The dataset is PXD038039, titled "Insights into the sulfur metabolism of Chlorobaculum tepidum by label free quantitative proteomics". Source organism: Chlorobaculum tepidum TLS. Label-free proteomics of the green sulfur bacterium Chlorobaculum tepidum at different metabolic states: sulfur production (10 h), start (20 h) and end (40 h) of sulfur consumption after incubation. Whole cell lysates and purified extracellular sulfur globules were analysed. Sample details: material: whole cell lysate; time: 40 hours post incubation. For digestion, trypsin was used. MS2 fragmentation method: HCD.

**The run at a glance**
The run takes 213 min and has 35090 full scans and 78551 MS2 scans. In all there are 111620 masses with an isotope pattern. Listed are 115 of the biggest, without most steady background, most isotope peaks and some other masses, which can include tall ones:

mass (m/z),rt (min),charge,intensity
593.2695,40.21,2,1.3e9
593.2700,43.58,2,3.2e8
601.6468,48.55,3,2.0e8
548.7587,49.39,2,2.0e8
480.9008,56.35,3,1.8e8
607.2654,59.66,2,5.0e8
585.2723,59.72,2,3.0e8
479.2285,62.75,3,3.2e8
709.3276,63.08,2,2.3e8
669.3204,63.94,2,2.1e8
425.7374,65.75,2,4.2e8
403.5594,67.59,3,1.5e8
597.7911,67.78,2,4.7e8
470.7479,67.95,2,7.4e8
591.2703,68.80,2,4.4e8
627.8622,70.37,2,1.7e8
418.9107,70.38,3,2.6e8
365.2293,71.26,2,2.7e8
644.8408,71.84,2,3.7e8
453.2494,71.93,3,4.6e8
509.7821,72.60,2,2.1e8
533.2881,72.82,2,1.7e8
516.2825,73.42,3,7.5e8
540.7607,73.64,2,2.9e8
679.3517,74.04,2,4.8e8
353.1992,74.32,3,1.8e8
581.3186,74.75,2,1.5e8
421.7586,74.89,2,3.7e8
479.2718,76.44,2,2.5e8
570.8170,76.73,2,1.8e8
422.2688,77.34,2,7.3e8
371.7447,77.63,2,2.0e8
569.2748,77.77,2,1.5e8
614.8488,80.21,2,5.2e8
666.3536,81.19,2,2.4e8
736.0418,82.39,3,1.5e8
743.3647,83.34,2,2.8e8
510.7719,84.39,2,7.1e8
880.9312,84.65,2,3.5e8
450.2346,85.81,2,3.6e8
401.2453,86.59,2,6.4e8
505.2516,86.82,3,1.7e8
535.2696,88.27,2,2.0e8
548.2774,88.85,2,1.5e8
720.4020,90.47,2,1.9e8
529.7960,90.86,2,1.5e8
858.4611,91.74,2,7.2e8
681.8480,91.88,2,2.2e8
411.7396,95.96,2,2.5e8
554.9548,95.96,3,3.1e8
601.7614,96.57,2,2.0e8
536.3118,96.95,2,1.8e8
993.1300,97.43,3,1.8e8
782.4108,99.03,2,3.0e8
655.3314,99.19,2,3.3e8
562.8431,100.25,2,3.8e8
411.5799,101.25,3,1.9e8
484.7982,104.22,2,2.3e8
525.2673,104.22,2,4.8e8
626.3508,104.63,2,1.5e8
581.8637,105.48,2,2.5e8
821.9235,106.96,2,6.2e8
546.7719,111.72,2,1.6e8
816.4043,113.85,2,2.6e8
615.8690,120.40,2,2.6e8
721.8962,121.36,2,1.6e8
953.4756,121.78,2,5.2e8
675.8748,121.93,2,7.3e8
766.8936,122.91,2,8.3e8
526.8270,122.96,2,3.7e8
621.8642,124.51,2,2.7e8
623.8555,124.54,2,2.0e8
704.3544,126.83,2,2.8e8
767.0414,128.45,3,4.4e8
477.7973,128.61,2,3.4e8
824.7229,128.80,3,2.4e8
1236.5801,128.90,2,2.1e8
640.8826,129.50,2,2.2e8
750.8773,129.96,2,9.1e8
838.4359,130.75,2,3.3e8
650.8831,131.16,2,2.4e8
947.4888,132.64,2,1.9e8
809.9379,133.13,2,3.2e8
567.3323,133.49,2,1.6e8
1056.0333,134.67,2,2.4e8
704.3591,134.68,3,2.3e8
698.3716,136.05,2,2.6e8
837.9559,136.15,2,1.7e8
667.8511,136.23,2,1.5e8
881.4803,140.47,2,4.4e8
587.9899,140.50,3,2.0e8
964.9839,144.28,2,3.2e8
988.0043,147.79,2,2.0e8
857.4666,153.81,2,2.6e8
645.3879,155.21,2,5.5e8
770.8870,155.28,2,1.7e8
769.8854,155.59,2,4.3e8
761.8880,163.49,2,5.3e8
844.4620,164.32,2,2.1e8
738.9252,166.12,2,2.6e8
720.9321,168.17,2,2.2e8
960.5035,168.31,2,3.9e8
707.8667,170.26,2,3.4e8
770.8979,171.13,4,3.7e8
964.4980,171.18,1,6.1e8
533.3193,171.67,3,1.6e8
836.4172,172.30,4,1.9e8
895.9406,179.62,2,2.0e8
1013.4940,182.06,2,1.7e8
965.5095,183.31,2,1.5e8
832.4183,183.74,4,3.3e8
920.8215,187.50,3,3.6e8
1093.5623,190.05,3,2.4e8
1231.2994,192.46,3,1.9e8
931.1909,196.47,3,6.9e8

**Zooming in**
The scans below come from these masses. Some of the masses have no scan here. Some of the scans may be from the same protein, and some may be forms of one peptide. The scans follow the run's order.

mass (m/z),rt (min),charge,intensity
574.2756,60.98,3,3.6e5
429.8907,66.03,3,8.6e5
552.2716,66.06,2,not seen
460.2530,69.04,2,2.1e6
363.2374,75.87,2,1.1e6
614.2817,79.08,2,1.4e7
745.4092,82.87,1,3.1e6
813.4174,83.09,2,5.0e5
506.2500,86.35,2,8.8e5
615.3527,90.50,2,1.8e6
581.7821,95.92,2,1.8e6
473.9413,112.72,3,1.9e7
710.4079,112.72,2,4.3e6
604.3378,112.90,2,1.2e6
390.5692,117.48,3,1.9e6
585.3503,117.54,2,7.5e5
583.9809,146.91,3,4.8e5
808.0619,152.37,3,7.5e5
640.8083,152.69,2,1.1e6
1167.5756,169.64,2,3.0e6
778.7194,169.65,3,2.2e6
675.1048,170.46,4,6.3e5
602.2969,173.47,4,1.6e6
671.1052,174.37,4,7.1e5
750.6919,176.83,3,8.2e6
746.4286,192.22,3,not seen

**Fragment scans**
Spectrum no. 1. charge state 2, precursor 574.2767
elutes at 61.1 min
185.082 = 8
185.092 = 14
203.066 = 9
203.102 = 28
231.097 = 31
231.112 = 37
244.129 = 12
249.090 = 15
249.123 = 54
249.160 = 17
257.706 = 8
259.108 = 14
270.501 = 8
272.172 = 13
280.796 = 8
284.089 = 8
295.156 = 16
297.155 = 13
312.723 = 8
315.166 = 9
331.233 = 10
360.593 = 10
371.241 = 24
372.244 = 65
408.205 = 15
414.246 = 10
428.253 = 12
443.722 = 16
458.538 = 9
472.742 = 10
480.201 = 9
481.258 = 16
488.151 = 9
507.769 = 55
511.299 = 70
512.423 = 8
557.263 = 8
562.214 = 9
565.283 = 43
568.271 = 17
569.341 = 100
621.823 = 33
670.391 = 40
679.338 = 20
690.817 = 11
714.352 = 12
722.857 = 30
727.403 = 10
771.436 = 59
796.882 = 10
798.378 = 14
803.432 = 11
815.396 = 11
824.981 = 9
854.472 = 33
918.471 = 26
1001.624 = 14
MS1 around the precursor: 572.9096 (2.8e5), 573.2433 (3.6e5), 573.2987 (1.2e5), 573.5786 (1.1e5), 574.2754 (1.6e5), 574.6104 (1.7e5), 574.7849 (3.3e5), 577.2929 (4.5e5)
Candidates, best first: no confident match

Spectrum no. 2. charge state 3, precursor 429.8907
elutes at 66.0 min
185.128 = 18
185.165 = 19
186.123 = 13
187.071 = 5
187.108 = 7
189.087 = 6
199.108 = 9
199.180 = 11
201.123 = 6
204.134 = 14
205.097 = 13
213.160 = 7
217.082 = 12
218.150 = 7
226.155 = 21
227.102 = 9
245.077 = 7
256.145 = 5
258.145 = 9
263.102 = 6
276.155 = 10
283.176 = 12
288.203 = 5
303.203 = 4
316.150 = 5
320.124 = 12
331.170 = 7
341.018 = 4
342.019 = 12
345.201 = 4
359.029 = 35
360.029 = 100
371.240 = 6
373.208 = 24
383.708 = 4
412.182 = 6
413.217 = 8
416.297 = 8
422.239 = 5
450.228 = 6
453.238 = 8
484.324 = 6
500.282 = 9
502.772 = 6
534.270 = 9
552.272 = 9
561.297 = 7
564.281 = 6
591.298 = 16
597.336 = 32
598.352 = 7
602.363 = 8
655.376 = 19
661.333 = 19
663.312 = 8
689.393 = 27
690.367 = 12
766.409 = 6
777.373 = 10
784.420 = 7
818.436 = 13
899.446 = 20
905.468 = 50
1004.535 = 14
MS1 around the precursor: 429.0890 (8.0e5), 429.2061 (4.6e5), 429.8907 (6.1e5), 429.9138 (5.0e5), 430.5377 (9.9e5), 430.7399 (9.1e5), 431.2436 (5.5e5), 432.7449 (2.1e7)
Candidates, best first: {"AIGFDEGPKPEK": "99%"}
Marked peaks: y3 (373.208), y8 (899.446), y6 (655.376), b2 (185.128), y2 (276.155), y10++ (552.272), y2-H2O (258.145), y7 (784.420), y3++ (187.108), y5 (598.352), y7-H2O (766.409), y8++ (450.228), y7-H2O++ (383.708)
Further peaks fit a co-eluting peptide: VAIVSESGEIRK [z=3] - y3 (416.297), y5 (602.363), y6 (689.393), y7 (818.436), y8 (905.468), y9 (1004.535)

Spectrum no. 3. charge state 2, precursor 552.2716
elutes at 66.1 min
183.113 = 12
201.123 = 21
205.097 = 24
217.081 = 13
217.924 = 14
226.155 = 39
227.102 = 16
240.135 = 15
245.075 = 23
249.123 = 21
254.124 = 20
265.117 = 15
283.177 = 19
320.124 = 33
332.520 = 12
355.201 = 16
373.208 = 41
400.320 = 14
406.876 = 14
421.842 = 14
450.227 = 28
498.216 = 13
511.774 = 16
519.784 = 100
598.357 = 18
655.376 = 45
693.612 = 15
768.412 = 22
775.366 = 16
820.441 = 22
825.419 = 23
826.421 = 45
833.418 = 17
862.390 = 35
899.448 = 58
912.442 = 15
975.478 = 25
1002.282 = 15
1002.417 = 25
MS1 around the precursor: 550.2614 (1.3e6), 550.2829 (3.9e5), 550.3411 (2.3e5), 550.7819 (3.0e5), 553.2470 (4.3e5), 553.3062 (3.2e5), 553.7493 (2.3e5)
Compared with scan 2, the neutral mass is about 184.12 Da lighter. Recurring here: that scan's y3, y5, y6, y8 and y8++.
Candidates, best first: {"GFDEGPKPEK": "99%"}
Marked peaks: y8 (899.448), y6 (655.376), y3 (373.208), b3 (320.124), y8++ (450.227), b2 (205.097), internal-GPK (283.177), y5 (598.357), y3-H2O (355.201)

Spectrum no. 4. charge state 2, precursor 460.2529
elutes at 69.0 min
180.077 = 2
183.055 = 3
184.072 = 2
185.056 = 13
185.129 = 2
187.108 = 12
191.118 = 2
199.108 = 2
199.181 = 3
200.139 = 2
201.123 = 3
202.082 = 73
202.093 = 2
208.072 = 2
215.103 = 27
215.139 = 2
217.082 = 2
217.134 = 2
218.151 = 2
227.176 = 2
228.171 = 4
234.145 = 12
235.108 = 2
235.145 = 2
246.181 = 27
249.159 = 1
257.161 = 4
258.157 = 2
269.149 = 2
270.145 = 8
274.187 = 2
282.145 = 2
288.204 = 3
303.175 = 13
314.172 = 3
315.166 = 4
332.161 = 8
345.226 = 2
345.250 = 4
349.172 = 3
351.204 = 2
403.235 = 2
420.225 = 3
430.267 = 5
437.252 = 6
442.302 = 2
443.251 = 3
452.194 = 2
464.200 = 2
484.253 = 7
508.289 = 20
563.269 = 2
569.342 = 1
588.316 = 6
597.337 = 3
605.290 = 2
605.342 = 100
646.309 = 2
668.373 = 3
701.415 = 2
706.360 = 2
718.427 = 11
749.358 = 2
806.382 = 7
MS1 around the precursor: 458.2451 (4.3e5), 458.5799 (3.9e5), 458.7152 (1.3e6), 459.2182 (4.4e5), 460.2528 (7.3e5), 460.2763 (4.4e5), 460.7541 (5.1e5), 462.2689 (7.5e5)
Candidates, best first: {"SNLPAYVR": "99%"}
Marked peaks: y5 (605.342), b2 (202.082), y4 (508.289), y5++ (303.175), b2-NH3 (185.056), y6 (718.427), internal-PAY (332.161), y3 (437.252), y5-NH3 (588.316), y2-NH3 (257.161), b3 (315.166), y3-NH3 (420.225), internal-AY (235.108), y2 (274.187), b2-H2O (184.072), y6-NH3++ (351.204)

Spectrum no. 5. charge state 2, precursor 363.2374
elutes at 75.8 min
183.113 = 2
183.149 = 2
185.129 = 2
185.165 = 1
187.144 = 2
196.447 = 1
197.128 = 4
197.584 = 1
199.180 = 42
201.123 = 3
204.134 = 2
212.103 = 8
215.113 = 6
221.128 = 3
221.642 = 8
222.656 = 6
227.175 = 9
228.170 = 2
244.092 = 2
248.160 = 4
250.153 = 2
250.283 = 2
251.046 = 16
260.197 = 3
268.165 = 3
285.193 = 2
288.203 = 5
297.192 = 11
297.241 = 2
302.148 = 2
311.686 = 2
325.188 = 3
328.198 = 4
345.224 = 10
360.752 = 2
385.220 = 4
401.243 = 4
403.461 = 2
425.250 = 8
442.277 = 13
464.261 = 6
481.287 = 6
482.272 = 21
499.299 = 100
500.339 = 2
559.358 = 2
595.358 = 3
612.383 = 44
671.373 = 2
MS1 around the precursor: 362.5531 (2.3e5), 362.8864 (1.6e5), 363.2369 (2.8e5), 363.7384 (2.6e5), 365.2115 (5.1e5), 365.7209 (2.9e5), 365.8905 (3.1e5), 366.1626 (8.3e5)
Candidates, best first: {"ILGPGLR": "99%"}
Marked peaks: y5 (499.299), y6 (612.383), a2 (199.180), y5-NH3 (482.272), y4 (442.277), y3 (345.224), b2 (227.175), y4++ (221.642), internal-GPG (212.103), y4-NH3 (425.250), y2 (288.203), y3-NH3 (328.198), internal-LGPG (325.188), y6-NH3 (595.358), internal-LGP (268.165), y5++ (250.153)

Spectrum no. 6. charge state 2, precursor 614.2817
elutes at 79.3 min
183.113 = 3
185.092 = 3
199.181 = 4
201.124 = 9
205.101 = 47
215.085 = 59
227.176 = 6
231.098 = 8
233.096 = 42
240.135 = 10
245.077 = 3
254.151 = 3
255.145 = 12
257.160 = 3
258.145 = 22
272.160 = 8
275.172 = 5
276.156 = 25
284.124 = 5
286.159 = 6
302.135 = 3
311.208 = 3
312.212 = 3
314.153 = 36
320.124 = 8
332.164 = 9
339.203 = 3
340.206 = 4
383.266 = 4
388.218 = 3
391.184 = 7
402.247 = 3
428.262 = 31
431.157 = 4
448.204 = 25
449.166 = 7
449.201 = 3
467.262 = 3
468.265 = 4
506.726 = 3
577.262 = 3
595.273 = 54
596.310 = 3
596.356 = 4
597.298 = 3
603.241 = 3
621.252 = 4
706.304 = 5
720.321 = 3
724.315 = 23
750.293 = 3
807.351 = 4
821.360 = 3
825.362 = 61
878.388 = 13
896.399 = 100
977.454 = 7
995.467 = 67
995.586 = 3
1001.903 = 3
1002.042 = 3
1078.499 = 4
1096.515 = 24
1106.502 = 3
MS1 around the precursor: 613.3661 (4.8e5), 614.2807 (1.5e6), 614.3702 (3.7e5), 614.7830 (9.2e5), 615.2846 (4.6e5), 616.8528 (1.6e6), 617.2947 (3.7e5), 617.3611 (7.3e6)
Candidates, best first: {"MTVATEFGDEK": "99%"}
Marked peaks: y8 (896.399), y9 (995.467), y7 (825.362), b2-H2O (215.085), y5 (595.273), a2 (205.101), b2 (233.096), b3-H2O (314.153), y2 (276.156), y4 (448.204), y10 (1096.515), y6 (724.315), y2-H2O (258.145), y8-H2O (878.388), internal-TV (201.124), b3 (332.164), internal-TVA (272.160), internal-FGD (320.124), internal-TE (231.098), y3 (391.184), internal-EFGD (449.166), y9-H2O (977.454), internal-ATE-H2O (284.124), y6-H2O (706.304), y7-H2O (807.351), y10-H2O (1078.499), y5-H2O (577.262), internal-TV-H2O (183.113), internal-ATEF (449.201), internal-DE (245.077), internal-ATE (302.135), internal-TVA-H2O (254.151)

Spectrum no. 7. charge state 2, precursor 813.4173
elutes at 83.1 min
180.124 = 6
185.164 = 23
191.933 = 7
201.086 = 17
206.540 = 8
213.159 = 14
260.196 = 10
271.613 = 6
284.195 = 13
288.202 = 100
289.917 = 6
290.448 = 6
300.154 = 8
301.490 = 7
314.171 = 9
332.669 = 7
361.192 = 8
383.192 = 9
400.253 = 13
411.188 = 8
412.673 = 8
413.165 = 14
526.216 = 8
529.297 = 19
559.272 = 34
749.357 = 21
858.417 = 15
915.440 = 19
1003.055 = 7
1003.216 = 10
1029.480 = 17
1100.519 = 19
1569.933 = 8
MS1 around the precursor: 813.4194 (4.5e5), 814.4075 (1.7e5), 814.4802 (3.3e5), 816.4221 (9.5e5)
Candidates, best first: {"IVAELANGPTTPEADK": "90%"}
Marked peaks: y5 (559.272), a2 (185.164), y11 (1100.519), y9 (915.440), y10 (1029.480), y8 (858.417), b2 (213.159), internal-PEAD (413.165), b3 (284.195), internal-AEL (314.171), internal-VAE (300.154)

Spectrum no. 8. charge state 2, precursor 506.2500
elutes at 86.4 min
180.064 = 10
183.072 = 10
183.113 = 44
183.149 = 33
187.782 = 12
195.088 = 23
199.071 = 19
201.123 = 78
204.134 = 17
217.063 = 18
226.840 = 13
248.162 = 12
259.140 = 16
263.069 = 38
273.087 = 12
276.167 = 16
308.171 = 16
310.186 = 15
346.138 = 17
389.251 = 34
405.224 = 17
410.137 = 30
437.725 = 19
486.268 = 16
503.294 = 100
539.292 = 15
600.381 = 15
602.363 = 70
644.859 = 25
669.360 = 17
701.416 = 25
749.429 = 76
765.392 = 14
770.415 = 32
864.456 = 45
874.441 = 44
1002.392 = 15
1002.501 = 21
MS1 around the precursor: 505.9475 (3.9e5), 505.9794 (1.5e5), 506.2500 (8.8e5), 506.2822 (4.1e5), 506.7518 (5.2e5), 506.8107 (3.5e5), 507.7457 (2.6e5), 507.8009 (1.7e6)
Candidates, best first: {"M[Oxidation]DFVNITR": "99%"}
Marked peaks: y4 (503.294), y6 (749.429), y5 (602.363), y7 (864.456), b2 (263.069), y3 (389.251), b3 (410.137), b2-CH4SO (199.071), b3-CH4SO (346.138), y2 (276.167), y4-NH3 (486.268), y2-NH3 (259.140)

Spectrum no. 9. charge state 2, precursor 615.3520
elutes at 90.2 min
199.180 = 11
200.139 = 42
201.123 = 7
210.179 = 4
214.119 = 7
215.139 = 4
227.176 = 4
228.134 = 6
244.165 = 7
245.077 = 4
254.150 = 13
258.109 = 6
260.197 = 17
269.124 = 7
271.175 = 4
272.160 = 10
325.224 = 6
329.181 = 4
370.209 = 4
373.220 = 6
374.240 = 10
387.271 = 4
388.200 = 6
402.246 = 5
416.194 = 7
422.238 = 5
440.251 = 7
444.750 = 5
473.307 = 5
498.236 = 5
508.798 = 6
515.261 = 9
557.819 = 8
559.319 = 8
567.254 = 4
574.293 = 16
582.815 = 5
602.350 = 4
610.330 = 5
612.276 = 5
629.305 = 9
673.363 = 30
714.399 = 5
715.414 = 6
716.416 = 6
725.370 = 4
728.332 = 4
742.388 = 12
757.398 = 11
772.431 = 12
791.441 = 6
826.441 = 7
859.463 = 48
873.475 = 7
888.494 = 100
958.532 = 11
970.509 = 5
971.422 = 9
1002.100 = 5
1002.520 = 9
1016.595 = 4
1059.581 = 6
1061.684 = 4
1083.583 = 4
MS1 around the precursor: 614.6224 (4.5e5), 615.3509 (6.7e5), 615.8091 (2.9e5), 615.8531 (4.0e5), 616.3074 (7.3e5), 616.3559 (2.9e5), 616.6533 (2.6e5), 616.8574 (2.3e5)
Candidates, best first: {"VATVSVVGDNLR": "90%"}
Marked peaks: y8 (859.463), y6 (673.363), y5 (574.293), b3-H2O (254.150), y7 (772.431), y9 (958.532), b3 (272.160), a3 (244.165), b5-H2O (440.251), y10 (1059.581), y3 (402.246), y2-NH3 (271.175)

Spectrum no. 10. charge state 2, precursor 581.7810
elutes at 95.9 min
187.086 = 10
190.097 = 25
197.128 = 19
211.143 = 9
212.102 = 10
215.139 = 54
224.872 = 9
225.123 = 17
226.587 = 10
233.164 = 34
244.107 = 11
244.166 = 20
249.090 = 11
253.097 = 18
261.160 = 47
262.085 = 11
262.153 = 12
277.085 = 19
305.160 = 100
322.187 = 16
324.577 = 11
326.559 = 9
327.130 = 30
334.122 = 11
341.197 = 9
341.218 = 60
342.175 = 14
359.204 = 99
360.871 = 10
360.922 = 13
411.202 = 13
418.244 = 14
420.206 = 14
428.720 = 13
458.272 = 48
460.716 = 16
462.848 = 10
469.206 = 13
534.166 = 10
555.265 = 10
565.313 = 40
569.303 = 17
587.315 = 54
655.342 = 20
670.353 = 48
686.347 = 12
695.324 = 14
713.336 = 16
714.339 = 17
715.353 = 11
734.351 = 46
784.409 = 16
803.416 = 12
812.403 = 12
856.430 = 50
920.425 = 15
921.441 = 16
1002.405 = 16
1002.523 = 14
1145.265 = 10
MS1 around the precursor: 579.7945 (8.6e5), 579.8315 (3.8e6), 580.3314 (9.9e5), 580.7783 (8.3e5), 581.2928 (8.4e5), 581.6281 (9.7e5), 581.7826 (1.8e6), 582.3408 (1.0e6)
Candidates, best first: {"ELWM[Oxidation]EVPSR": "99%"}
Marked peaks: y3 (359.204), a2 (215.139), y5 (587.315), y7-CH4SO (856.430), y6-CH4SO (670.353), y4 (458.272), y6 (734.351), y5-H2O (569.303), b2-H2O (225.123), y7++ (460.716), y7 (920.425), y3-NH3 (342.175), y7-CH4SO++ (428.720), b3-H2O (411.202), y2 (262.153), y3-H2O (341.197)

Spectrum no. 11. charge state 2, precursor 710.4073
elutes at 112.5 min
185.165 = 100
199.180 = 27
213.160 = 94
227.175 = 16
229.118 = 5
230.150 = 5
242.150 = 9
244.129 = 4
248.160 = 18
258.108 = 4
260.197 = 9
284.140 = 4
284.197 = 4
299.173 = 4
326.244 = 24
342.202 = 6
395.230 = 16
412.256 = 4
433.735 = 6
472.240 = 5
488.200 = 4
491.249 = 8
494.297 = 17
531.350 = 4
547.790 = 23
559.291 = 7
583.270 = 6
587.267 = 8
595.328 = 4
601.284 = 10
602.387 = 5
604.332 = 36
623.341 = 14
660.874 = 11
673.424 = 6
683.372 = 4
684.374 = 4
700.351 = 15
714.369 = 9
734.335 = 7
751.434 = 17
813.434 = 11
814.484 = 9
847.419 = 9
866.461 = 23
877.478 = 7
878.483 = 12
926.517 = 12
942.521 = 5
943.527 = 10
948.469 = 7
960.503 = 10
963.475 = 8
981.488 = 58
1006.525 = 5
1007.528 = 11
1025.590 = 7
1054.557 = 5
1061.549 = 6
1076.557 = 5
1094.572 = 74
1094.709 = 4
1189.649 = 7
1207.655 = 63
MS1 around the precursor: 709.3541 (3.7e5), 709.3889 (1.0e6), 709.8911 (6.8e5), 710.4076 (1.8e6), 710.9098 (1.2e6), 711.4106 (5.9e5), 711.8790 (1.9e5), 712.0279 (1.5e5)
Candidates, best first: {"VIILDDKEVFTK": "99%"}
Marked peaks: a2 (185.165), b2 (213.160), y9 (1094.572), y10 (1207.655), y8 (981.488), y10++ (604.332), internal-II-CO (199.180), b3 (326.244), y7 (866.461), y9++ (547.790), y2 (248.160), y6 (751.434), y4 (494.297), internal-II (227.175), y3 (395.230), y5 (623.341), b8 (926.517), y11++ (660.874), y8-H2O (963.475), y8++ (491.249), y10-H2O (1189.649), b9 (1025.590), internal-ILD (342.202), y7++ (433.735), internal-LDDK (472.240), y2-H2O (230.150), internal-LD (229.118), y9-H2O (1076.557), internal-DK (244.129), internal-DDKE (488.200), y10-H2O++ (595.328)
Further peaks fit a co-eluting peptide: LGLQEGM[Oxidation]AASAIIK [z=2] - y2 (260.197), b3 (284.197), b4 (412.256), y5 (531.350), y6 (602.387), y7 (673.424), y9 (877.478), y10 (1006.525)

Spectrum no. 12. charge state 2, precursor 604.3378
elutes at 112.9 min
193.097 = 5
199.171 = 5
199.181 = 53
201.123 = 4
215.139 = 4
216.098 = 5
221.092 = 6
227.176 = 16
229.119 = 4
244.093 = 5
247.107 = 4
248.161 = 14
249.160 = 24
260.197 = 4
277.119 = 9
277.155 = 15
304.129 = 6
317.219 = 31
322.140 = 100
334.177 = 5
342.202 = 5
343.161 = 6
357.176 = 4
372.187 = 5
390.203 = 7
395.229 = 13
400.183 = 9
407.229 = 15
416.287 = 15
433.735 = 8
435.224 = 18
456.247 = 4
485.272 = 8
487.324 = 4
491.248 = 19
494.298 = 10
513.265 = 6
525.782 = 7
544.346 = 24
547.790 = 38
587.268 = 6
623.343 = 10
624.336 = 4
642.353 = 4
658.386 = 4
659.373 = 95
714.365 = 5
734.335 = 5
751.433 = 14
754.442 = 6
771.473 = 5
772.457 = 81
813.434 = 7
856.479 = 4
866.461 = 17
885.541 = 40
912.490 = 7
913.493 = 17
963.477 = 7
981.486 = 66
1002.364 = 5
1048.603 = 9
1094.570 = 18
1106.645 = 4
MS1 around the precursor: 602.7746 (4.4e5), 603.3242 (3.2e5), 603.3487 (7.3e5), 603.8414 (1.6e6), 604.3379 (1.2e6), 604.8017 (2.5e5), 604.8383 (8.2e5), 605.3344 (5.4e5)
Against scan 11, the neutral mass is about 212.14 Da lighter. Recurring here: that scan's y5, y6, y7, y7++, y8, y8++, y9 and y9++. Shifted by that mass: that scan's b8 to 714.365 (b6 here), b9 to 813.434 (b7 here).
Candidates, best first: {"ILDDKEVFTK": "90%"}
Marked peaks: y8 (981.486), a2 (199.181), y9++ (547.790), y8++ (491.248), y9 (1094.570), y7 (866.461), b2 (227.176), y6 (751.433), y2 (248.161), y3 (395.229), y4 (494.298), y5 (623.343), y7++ (433.735), y8-H2O (963.477), b7 (813.434), b3 (342.202), b6 (714.365)

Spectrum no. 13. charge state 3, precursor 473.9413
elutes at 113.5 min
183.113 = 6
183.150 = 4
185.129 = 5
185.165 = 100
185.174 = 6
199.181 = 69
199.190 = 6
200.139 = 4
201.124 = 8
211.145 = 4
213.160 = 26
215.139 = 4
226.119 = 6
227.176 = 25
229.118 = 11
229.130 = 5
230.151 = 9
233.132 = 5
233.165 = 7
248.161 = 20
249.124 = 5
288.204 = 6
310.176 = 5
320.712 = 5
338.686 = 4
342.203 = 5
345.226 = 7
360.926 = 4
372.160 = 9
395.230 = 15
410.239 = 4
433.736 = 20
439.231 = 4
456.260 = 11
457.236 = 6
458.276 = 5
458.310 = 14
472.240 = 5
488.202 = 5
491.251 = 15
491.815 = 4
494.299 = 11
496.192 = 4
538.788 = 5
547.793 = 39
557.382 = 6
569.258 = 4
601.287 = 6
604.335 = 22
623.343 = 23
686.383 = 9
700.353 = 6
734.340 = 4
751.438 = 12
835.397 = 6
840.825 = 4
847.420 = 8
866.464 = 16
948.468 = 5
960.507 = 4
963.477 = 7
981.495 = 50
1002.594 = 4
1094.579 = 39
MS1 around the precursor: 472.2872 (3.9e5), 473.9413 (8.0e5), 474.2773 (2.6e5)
The same neutral mass as scan 11, in a different charge state. The peaks in common include scan 11's y6, y7, y7++, y8, y8++, y9, y9++ and y10++.
Candidates, best first: {"VIILDDKEVFTK": "99%"}
Marked peaks: a2 (185.165), internal-II-CO (199.181), y8 (981.495), y9++ (547.793), y9 (1094.579), b2 (213.160), internal-II (227.176), y5 (623.343), y10++ (604.335), y2 (248.161), y7++ (433.736), y7 (866.464), y8++ (491.251), y3 (395.230), y6 (751.438), y4 (494.299), internal-LD (229.118), y2-H2O (230.151), internal-LD-CO (201.124), y8-H2O (963.477), internal-DDKE (488.202), internal-ILD (342.203), internal-LDDK (472.240), internal-FT (249.124), y9-H2O++ (538.788)

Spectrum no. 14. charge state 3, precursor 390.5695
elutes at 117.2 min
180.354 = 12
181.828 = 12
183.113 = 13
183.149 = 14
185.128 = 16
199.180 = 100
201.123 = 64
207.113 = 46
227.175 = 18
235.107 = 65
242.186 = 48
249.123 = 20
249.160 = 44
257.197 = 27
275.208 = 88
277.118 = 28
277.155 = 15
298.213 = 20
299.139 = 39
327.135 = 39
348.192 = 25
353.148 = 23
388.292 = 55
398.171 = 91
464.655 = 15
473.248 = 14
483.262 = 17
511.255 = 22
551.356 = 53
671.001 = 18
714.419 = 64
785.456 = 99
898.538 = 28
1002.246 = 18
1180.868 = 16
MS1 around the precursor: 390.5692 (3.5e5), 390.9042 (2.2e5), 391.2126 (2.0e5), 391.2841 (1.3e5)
Candidates, best first: {"ASLIAYYLKK": "99%"}
Marked peaks: y6 (785.456), internal-AYY (398.171), y2 (275.208), y5 (714.419), y3 (388.292), y4 (551.356), y7 (898.538), y2-H2O (257.197), internal-IAY (348.192), internal-IAYY (511.255), internal-LIA (298.213)

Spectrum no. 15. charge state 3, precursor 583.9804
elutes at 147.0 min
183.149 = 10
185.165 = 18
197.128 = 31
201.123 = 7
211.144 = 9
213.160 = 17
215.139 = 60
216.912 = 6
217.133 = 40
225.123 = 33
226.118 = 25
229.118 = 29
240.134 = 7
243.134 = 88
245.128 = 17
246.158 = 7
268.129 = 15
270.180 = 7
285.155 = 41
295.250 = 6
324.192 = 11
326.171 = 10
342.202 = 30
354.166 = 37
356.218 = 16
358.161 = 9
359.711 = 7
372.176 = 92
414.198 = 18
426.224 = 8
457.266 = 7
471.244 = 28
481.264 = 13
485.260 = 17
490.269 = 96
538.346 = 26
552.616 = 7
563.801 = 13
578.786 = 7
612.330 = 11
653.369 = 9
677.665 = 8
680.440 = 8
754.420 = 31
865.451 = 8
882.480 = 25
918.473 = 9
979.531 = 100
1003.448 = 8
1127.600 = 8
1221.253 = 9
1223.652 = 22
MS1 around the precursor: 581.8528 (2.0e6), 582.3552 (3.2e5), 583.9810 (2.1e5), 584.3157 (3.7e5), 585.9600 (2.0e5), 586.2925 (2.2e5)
Candidates, best first: {"NGIEIPFPQTDLHIR": "99%"}
Marked peaks: y8 (979.531), y8++ (490.269), b3 (285.155), y6 (754.420), y4 (538.346), y7 (882.480), y10 (1223.652), b4 (414.198), internal-IEI (356.218), b3-NH3 (268.129), y9++ (563.801), y8-H2O++ (481.264), y10++ (612.330), y5 (653.369), y7-NH3 (865.451)

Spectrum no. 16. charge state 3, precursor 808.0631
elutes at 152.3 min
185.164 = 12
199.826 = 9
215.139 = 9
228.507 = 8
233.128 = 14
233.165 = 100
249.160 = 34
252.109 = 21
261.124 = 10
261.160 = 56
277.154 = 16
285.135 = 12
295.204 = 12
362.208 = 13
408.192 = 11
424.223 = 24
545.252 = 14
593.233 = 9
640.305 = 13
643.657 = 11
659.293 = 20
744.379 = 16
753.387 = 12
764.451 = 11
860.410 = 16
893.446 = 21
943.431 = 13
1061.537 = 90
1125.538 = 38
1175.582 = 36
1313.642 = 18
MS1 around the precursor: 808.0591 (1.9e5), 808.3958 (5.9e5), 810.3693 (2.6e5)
Candidates, best first: {"FLYITPYFHNPAGM[Oxidation]LYSTNR at M+1": "80%", "FLYITPYFHN[Deamidated]PAGM[Oxidation]LYSTNR": "10%"}
The 1 Da shift has two readings: isotope or deamidation.
Marked peaks, taking the likeliest candidate: a2 (233.165), y10-CH4SO (1061.537), b2 (261.160), y10 (1125.538), y11-CH4SO (1175.582), b3 (424.223), y8-CH4SO (893.446), internal-PYFHN (659.293), internal-PYFH (545.252), y5 (640.305), y6 (753.387), internal-PYF (408.192)

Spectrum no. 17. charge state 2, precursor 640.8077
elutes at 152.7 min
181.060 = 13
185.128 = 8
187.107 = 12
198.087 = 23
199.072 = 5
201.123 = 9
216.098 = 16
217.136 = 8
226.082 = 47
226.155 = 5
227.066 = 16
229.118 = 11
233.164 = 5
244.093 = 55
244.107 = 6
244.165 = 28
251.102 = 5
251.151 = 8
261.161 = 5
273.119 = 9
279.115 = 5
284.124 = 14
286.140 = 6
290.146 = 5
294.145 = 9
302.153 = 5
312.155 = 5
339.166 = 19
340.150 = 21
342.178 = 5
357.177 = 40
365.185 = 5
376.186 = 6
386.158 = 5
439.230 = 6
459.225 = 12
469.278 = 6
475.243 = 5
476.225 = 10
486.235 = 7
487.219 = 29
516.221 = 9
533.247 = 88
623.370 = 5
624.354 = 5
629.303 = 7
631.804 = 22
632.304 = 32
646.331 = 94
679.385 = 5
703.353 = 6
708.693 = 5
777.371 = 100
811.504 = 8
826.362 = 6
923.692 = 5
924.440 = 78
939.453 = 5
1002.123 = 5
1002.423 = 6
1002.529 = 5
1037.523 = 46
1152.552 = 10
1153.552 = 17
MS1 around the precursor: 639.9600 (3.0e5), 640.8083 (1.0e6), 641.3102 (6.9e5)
Candidates, best first: {"QDLFMLGWDR": "99%"}
Marked peaks: y6 (777.371), y5 (646.331), y4 (533.247), y7 (924.440), b2 (244.093), b2-H2O (226.082), y8 (1037.523), b3 (357.177), precursor-H2O++ M+1 (632.304), b4-NH3 (487.219), precursor-H2O++ (631.804), b3-NH3 (340.150), b3-H2O (339.166), b2-NH3 (227.066), a2 (216.098), internal-DL (229.118), y3 (476.225), y9 (1152.552), y2-NH3 (273.119), y4-NH3 (516.221), internal-DL-CO (201.123), y5-NH3 (629.303), b4-H2O (486.235), internal-GW (244.107), internal-DLF (376.186), internal-LF-CO (233.164), internal-MLG (302.153), internal-FM (279.115), y2 (290.146), internal-LF (261.161)

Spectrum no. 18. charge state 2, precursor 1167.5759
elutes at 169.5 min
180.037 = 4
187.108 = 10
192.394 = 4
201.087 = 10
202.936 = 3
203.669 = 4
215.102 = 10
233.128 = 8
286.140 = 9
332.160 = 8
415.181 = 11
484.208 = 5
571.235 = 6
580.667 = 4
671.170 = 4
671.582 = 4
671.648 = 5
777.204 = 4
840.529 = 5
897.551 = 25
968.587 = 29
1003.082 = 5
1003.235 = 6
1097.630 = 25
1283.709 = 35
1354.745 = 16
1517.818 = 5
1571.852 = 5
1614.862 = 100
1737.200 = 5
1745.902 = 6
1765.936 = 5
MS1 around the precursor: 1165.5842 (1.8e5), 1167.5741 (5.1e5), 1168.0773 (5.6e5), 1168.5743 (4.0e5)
Candidates, best first: {"DVAESSMPYAWEAGPQTLLLR": "99%"}
Marked peaks: y14 (1614.862), y11 (1283.709), y9 (968.587), y8 (897.551), y10 (1097.630), y12 (1354.745), b4 (415.181), b2 (215.102), a2 (187.108), internal-AE (201.087), b3 (286.140), internal-PYA (332.160), b6-H2O (571.235), y15 (1745.902), y13 (1517.818), y7 (840.529), b5-H2O (484.208)

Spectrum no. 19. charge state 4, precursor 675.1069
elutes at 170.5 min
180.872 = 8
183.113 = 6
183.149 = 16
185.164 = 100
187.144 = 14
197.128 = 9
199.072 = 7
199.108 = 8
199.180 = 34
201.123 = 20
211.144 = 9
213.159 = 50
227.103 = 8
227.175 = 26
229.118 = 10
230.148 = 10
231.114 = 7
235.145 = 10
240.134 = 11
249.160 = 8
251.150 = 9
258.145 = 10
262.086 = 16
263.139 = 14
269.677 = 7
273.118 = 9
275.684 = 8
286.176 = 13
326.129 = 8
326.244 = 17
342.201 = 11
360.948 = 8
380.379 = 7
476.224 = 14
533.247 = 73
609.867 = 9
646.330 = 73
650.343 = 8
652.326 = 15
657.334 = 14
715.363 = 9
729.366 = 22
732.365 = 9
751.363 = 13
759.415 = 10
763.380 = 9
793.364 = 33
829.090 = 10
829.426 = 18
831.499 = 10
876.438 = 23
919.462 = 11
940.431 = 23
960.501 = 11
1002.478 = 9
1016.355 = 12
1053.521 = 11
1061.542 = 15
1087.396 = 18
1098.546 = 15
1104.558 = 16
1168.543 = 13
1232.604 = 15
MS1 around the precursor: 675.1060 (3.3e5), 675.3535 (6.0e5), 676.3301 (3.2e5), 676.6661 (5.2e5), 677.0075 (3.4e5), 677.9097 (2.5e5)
Against scan 17, the neutral mass is about 1416.80 Da heavier. The peaks in common include that scan's y3, y4 and y5.
Candidates, best first: {"VIILDDKEVFTKQDLFM[Oxidation]LGWDR": "99%"}
Marked peaks: a2 (185.164), y4 (533.247), y5 (646.330), b2 (213.159), internal-II-CO (199.180), y6 (793.364), internal-II (227.175), y7 (940.431), y7-CH4SO (876.438), y6-CH4SO (729.366), internal-LD-CO (201.123), y20+++ M+1 (829.426), b3 (326.244), y10-CH4SO (1232.604), y3 (476.224), y9 (1168.543), y8 (1053.521), internal-ILD (342.201), internal-KE-H2O (240.134), internal-TK (230.148), internal-LD (229.118), y20+++ (829.090), internal-KE (258.145), y12++ (763.380), y2-NH3 (273.118)

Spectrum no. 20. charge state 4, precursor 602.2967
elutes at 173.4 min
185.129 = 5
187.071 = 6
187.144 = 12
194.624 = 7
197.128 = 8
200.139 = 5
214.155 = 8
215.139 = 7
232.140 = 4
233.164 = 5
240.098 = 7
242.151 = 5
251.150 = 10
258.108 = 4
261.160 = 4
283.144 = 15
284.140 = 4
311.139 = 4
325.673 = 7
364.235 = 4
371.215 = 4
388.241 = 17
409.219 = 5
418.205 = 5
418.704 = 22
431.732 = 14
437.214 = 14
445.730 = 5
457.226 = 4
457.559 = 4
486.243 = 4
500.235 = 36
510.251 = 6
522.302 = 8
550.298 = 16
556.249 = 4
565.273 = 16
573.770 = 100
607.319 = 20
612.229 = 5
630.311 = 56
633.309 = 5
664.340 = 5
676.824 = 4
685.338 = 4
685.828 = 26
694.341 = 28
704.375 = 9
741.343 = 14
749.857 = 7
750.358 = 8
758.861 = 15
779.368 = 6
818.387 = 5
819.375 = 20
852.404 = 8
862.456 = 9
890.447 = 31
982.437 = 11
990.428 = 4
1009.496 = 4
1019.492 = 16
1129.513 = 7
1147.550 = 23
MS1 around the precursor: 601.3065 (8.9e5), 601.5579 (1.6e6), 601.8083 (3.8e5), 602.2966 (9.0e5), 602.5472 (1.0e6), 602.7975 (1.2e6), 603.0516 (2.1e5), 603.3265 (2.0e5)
Candidates, best first: {"GELHLGPWEQIFYGEFDGRR": "99%"}
Marked peaks: y9++ (573.770), y10++ (630.311), y8++ (500.235), b8 (890.447), y11++ (694.341), y11-NH3++ (685.828), b10 (1147.550), y7++ (418.704), y7-NH3 (819.375), b6 (607.319), y3 (388.241), b5 (550.298), b9 (1019.492), b10-H2O++ (565.273), y12++ (758.861), internal-FY-CO (283.144), b4 (437.214), y8-NH3 (982.437), internal-LH (251.150), b7 (704.375), a8 (862.456), a5 (522.302), y12-H2O++ M+1 (750.358), internal-QI-CO (214.155), y5++ (325.673), y3++ (194.624), y12-H2O++ (749.857), y9-NH3 (1129.513), internal-EQ-H2O (240.098), b2 (187.071), b9++ (510.251), y7-H2O (818.387), b8++ (445.730), y5-NH3 (633.309), internal-QI (242.151), a4 (409.219), internal-IF-CO (233.164), y3-NH3 (371.215), y11-H2O++ (685.338), internal-PW (284.140), y4-NH3 (486.243), internal-FY (311.139), internal-EQ (258.108), internal-LHL (364.235), internal-IF (261.160)

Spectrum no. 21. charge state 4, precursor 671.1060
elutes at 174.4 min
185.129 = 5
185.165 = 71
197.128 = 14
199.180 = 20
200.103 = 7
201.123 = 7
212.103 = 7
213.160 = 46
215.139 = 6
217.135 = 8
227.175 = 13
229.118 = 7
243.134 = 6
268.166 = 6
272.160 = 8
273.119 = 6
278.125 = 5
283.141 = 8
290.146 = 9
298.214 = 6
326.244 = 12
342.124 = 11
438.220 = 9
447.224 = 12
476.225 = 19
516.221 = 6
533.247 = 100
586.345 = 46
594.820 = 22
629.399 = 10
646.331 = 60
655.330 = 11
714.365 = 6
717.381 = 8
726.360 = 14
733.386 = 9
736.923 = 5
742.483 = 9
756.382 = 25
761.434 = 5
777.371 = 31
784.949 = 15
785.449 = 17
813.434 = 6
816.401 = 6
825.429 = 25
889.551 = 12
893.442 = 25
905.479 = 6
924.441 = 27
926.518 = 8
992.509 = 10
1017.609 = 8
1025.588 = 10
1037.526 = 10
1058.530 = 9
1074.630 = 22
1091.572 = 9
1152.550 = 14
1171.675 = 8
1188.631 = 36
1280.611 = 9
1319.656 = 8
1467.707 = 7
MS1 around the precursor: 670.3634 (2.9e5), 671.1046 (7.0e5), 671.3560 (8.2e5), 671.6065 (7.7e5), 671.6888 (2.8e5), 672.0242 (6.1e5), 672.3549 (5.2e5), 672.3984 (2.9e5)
Against scan 19, the neutral mass is about 16.00 Da lighter. The peaks in common include that scan's b2, b3, y3, y4 and y5. Moved by the same mass: that scan's y6 to 777.371, y7 to 924.441, y8 to 1037.526, y9 to 1152.550.
Candidates, best first: {"VIILDDKEVFTKQDLFMLGWDR": "99%"}
Marked peaks: y4 (533.247), a2 (185.165), y5 (646.331), b2 (213.160), y6 (777.371), y7 (924.441), internal-II-CO (199.180), y3 (476.225), y9 (1152.550), internal-II (227.175), b3 (326.244), b9 (1025.588), y8 (1037.526), y2 (290.146), y10 (1280.611), b8 (926.518), internal-LD-CO (201.123), internal-LD (229.118), y4-NH3 (516.221), y2-NH3 (273.119)

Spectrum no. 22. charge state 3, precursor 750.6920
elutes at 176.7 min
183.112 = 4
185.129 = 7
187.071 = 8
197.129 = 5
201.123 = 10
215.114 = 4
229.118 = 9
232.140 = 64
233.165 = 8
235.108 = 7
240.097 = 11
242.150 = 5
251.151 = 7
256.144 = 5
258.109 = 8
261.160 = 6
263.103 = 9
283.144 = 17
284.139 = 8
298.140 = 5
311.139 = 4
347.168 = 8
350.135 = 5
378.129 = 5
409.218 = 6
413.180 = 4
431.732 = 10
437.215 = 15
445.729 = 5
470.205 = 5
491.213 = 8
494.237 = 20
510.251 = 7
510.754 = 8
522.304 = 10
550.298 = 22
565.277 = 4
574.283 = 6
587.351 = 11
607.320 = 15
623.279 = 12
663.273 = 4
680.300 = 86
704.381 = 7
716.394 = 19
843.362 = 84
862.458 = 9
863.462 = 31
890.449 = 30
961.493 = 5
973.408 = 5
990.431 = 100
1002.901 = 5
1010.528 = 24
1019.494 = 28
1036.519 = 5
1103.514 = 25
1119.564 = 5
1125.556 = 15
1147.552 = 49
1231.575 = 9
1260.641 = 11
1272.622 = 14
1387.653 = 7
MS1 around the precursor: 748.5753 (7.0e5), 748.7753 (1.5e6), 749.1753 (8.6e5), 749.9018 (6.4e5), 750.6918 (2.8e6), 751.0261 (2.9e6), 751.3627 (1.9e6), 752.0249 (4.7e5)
Compared with scan 20, this peptide measures about 156.10 Da lighter. The peaks in common include that scan's b4, b5, b6, b8, b8++, b9, b9++ and b10. Shifted by that mass: scan 20's y3 to 232.140 (y2 here).
Candidates, best first: {"GELHLGPWEQIFYGEFDGR": "99%"}
Marked peaks: y8 (990.431), y6 (680.300), y7 (843.362), y2 (232.140), b10 (1147.552), b8 (890.449), b9 (1019.494), y9 (1103.514), b5 (550.298), y4 (494.237), internal-FY-CO (283.144), b6 (607.320), b4 (437.215), y5 (623.279), internal-EQ-H2O (240.097), b11 (1260.641), a5 (522.304), a8 (862.458), internal-FD (263.103), y10 (1231.575), internal-IF-CO (233.165), b2 (187.071), internal-EQ (258.109), b9++ M+1 (510.754), internal-PW (284.139), y3 (347.168), b9++ (510.251), internal-FD-CO (235.108), internal-LH (251.151), internal-IF (261.160), b10++ (574.283), a4 (409.218), internal-PW-CO (256.144), a10 (1119.564), y8-NH3 (973.408), b8++ (445.729), internal-YGE (350.135), internal-QI (242.150), internal-GPWE (470.205), b10-H2O++ (565.277), internal-FY (311.139), y6-NH3 (663.273), y7-H2O++ (413.180), y2-NH3 (215.114)
Further peaks fit a co-eluting peptide: LDFDFFELEVAR [z=2] - b2 (229.118), b4 (491.213), y5 (587.351), y6 (716.394), y7 (863.462), y8 (1010.528), y9 (1125.556), y10 (1272.622), y11 (1387.653)

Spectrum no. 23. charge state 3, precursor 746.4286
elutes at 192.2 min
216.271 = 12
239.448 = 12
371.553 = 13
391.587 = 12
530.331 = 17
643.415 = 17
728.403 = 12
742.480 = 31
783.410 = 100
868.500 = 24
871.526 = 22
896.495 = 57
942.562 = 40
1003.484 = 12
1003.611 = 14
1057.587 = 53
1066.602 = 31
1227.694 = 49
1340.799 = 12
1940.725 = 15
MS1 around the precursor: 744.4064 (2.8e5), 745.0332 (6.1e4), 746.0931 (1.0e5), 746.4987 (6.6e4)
Candidates, best first: {"RQLDAAAGIIGLDAEVLELLR at M+1": "99%"}
Marked peaks: b8 (783.410), b9 (896.495), y9 (1057.587), y11 (1227.694), y8 (942.562), y6 (742.480), b11 (1066.602), a9 (868.500), y7 (871.526), y5 (643.415), y4 (530.331)

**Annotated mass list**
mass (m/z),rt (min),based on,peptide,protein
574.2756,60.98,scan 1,unassigned,-
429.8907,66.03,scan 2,AIGFDEGPKPEK,Cytidine and deoxycytidylate deaminase family protein (Q8KDQ1)
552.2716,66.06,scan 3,GFDEGPKPEK,Cytidine and deoxycytidylate deaminase family protein (Q8KDQ1)
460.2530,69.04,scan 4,SNLPAYVR,"Aminotransferase, class I (Q8KG58)"
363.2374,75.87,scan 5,ILGPGLR,"Aminotransferase, class I (Q8KG58)"
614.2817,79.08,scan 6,MTVATEFGDEK,fccB-1
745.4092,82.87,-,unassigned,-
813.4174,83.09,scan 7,IVAELANGPTTPEADK,gdhA
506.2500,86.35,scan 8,M[Oxidation]DFVNITR,Uncharacterized protein (Q8KCK5)
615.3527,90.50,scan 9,VATVSVVGDNLR,lysC
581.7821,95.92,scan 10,ELWM[Oxidation]EVPSR,Uncharacterized protein (Q8KCK5)
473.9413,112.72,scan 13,VIILDDKEVFTK,fccB-1
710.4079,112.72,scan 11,VIILDDKEVFTK,fccB-1
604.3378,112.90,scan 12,ILDDKEVFTK,fccB-1
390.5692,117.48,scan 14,ASLIAYYLKK,fccB-1
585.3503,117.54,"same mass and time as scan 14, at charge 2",ASLIAYYLKK,fccB-1
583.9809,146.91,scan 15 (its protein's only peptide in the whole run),NGIEIPFPQTDLHIR,Mechanosensitive ion channel family protein (Q8KAY4) (rests on one peptide)
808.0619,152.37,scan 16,FLYITPYFHNPAGM[Oxidation]LYSTNR at M+1 (uncertain),"Aminotransferase, class I (Q8KG58)"
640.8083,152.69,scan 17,QDLFMLGWDR,fccB-1
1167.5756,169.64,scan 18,DVAESSMPYAWEAGPQTLLLR,fccB-1
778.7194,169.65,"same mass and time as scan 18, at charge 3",DVAESSMPYAWEAGPQTLLLR,fccB-1
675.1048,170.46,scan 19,VIILDDKEVFTKQDLFM[Oxidation]LGWDR,fccB-1
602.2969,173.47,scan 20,GELHLGPWEQIFYGEFDGRR,Uncharacterized protein (Q8KCK5)
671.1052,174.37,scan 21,VIILDDKEVFTKQDLFMLGWDR,fccB-1
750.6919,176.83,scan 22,GELHLGPWEQIFYGEFDGR,Uncharacterized protein (Q8KCK5)
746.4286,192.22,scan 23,RQLDAAAGIIGLDAEVLELLR at M+1,gdhA

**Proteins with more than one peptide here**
- Scans 2 and 3: 2 peptides of Cytidine and deoxycytidylate deaminase family protein (CT0994, Q8KDQ1). These scans cover residues 142-153 of its 194 residues.
- Scans 4, 5 and 16: 3 peptides of Aminotransferase, class I (CT0110, Q8KG58). These scans cover residues 165-184, 240-246 and 312-319 of its 397 residues.
- Scans 6, 11, 12, 13, 14, 17, 18, 19 and 21: 7 peptides of Sulfide dehydrogenase, flavoprotein subunit (fccB-1, Q8KDN1). These scans cover residues 154-174, 205-214, 221-242 and 267-277 of its 430 residues.
- Scans 7 and 23: 2 peptides of Glutamate dehydrogenase (gdhA, Q8KAX7). These scans cover residues 15-35 and 314-329 of its 418 residues.
- Scans 8, 10, 20 and 22: 4 peptides of Uncharacterized protein (CT1410, Q8KCK5). These scans cover residues 7-23 and 108-127 of its 138 residues.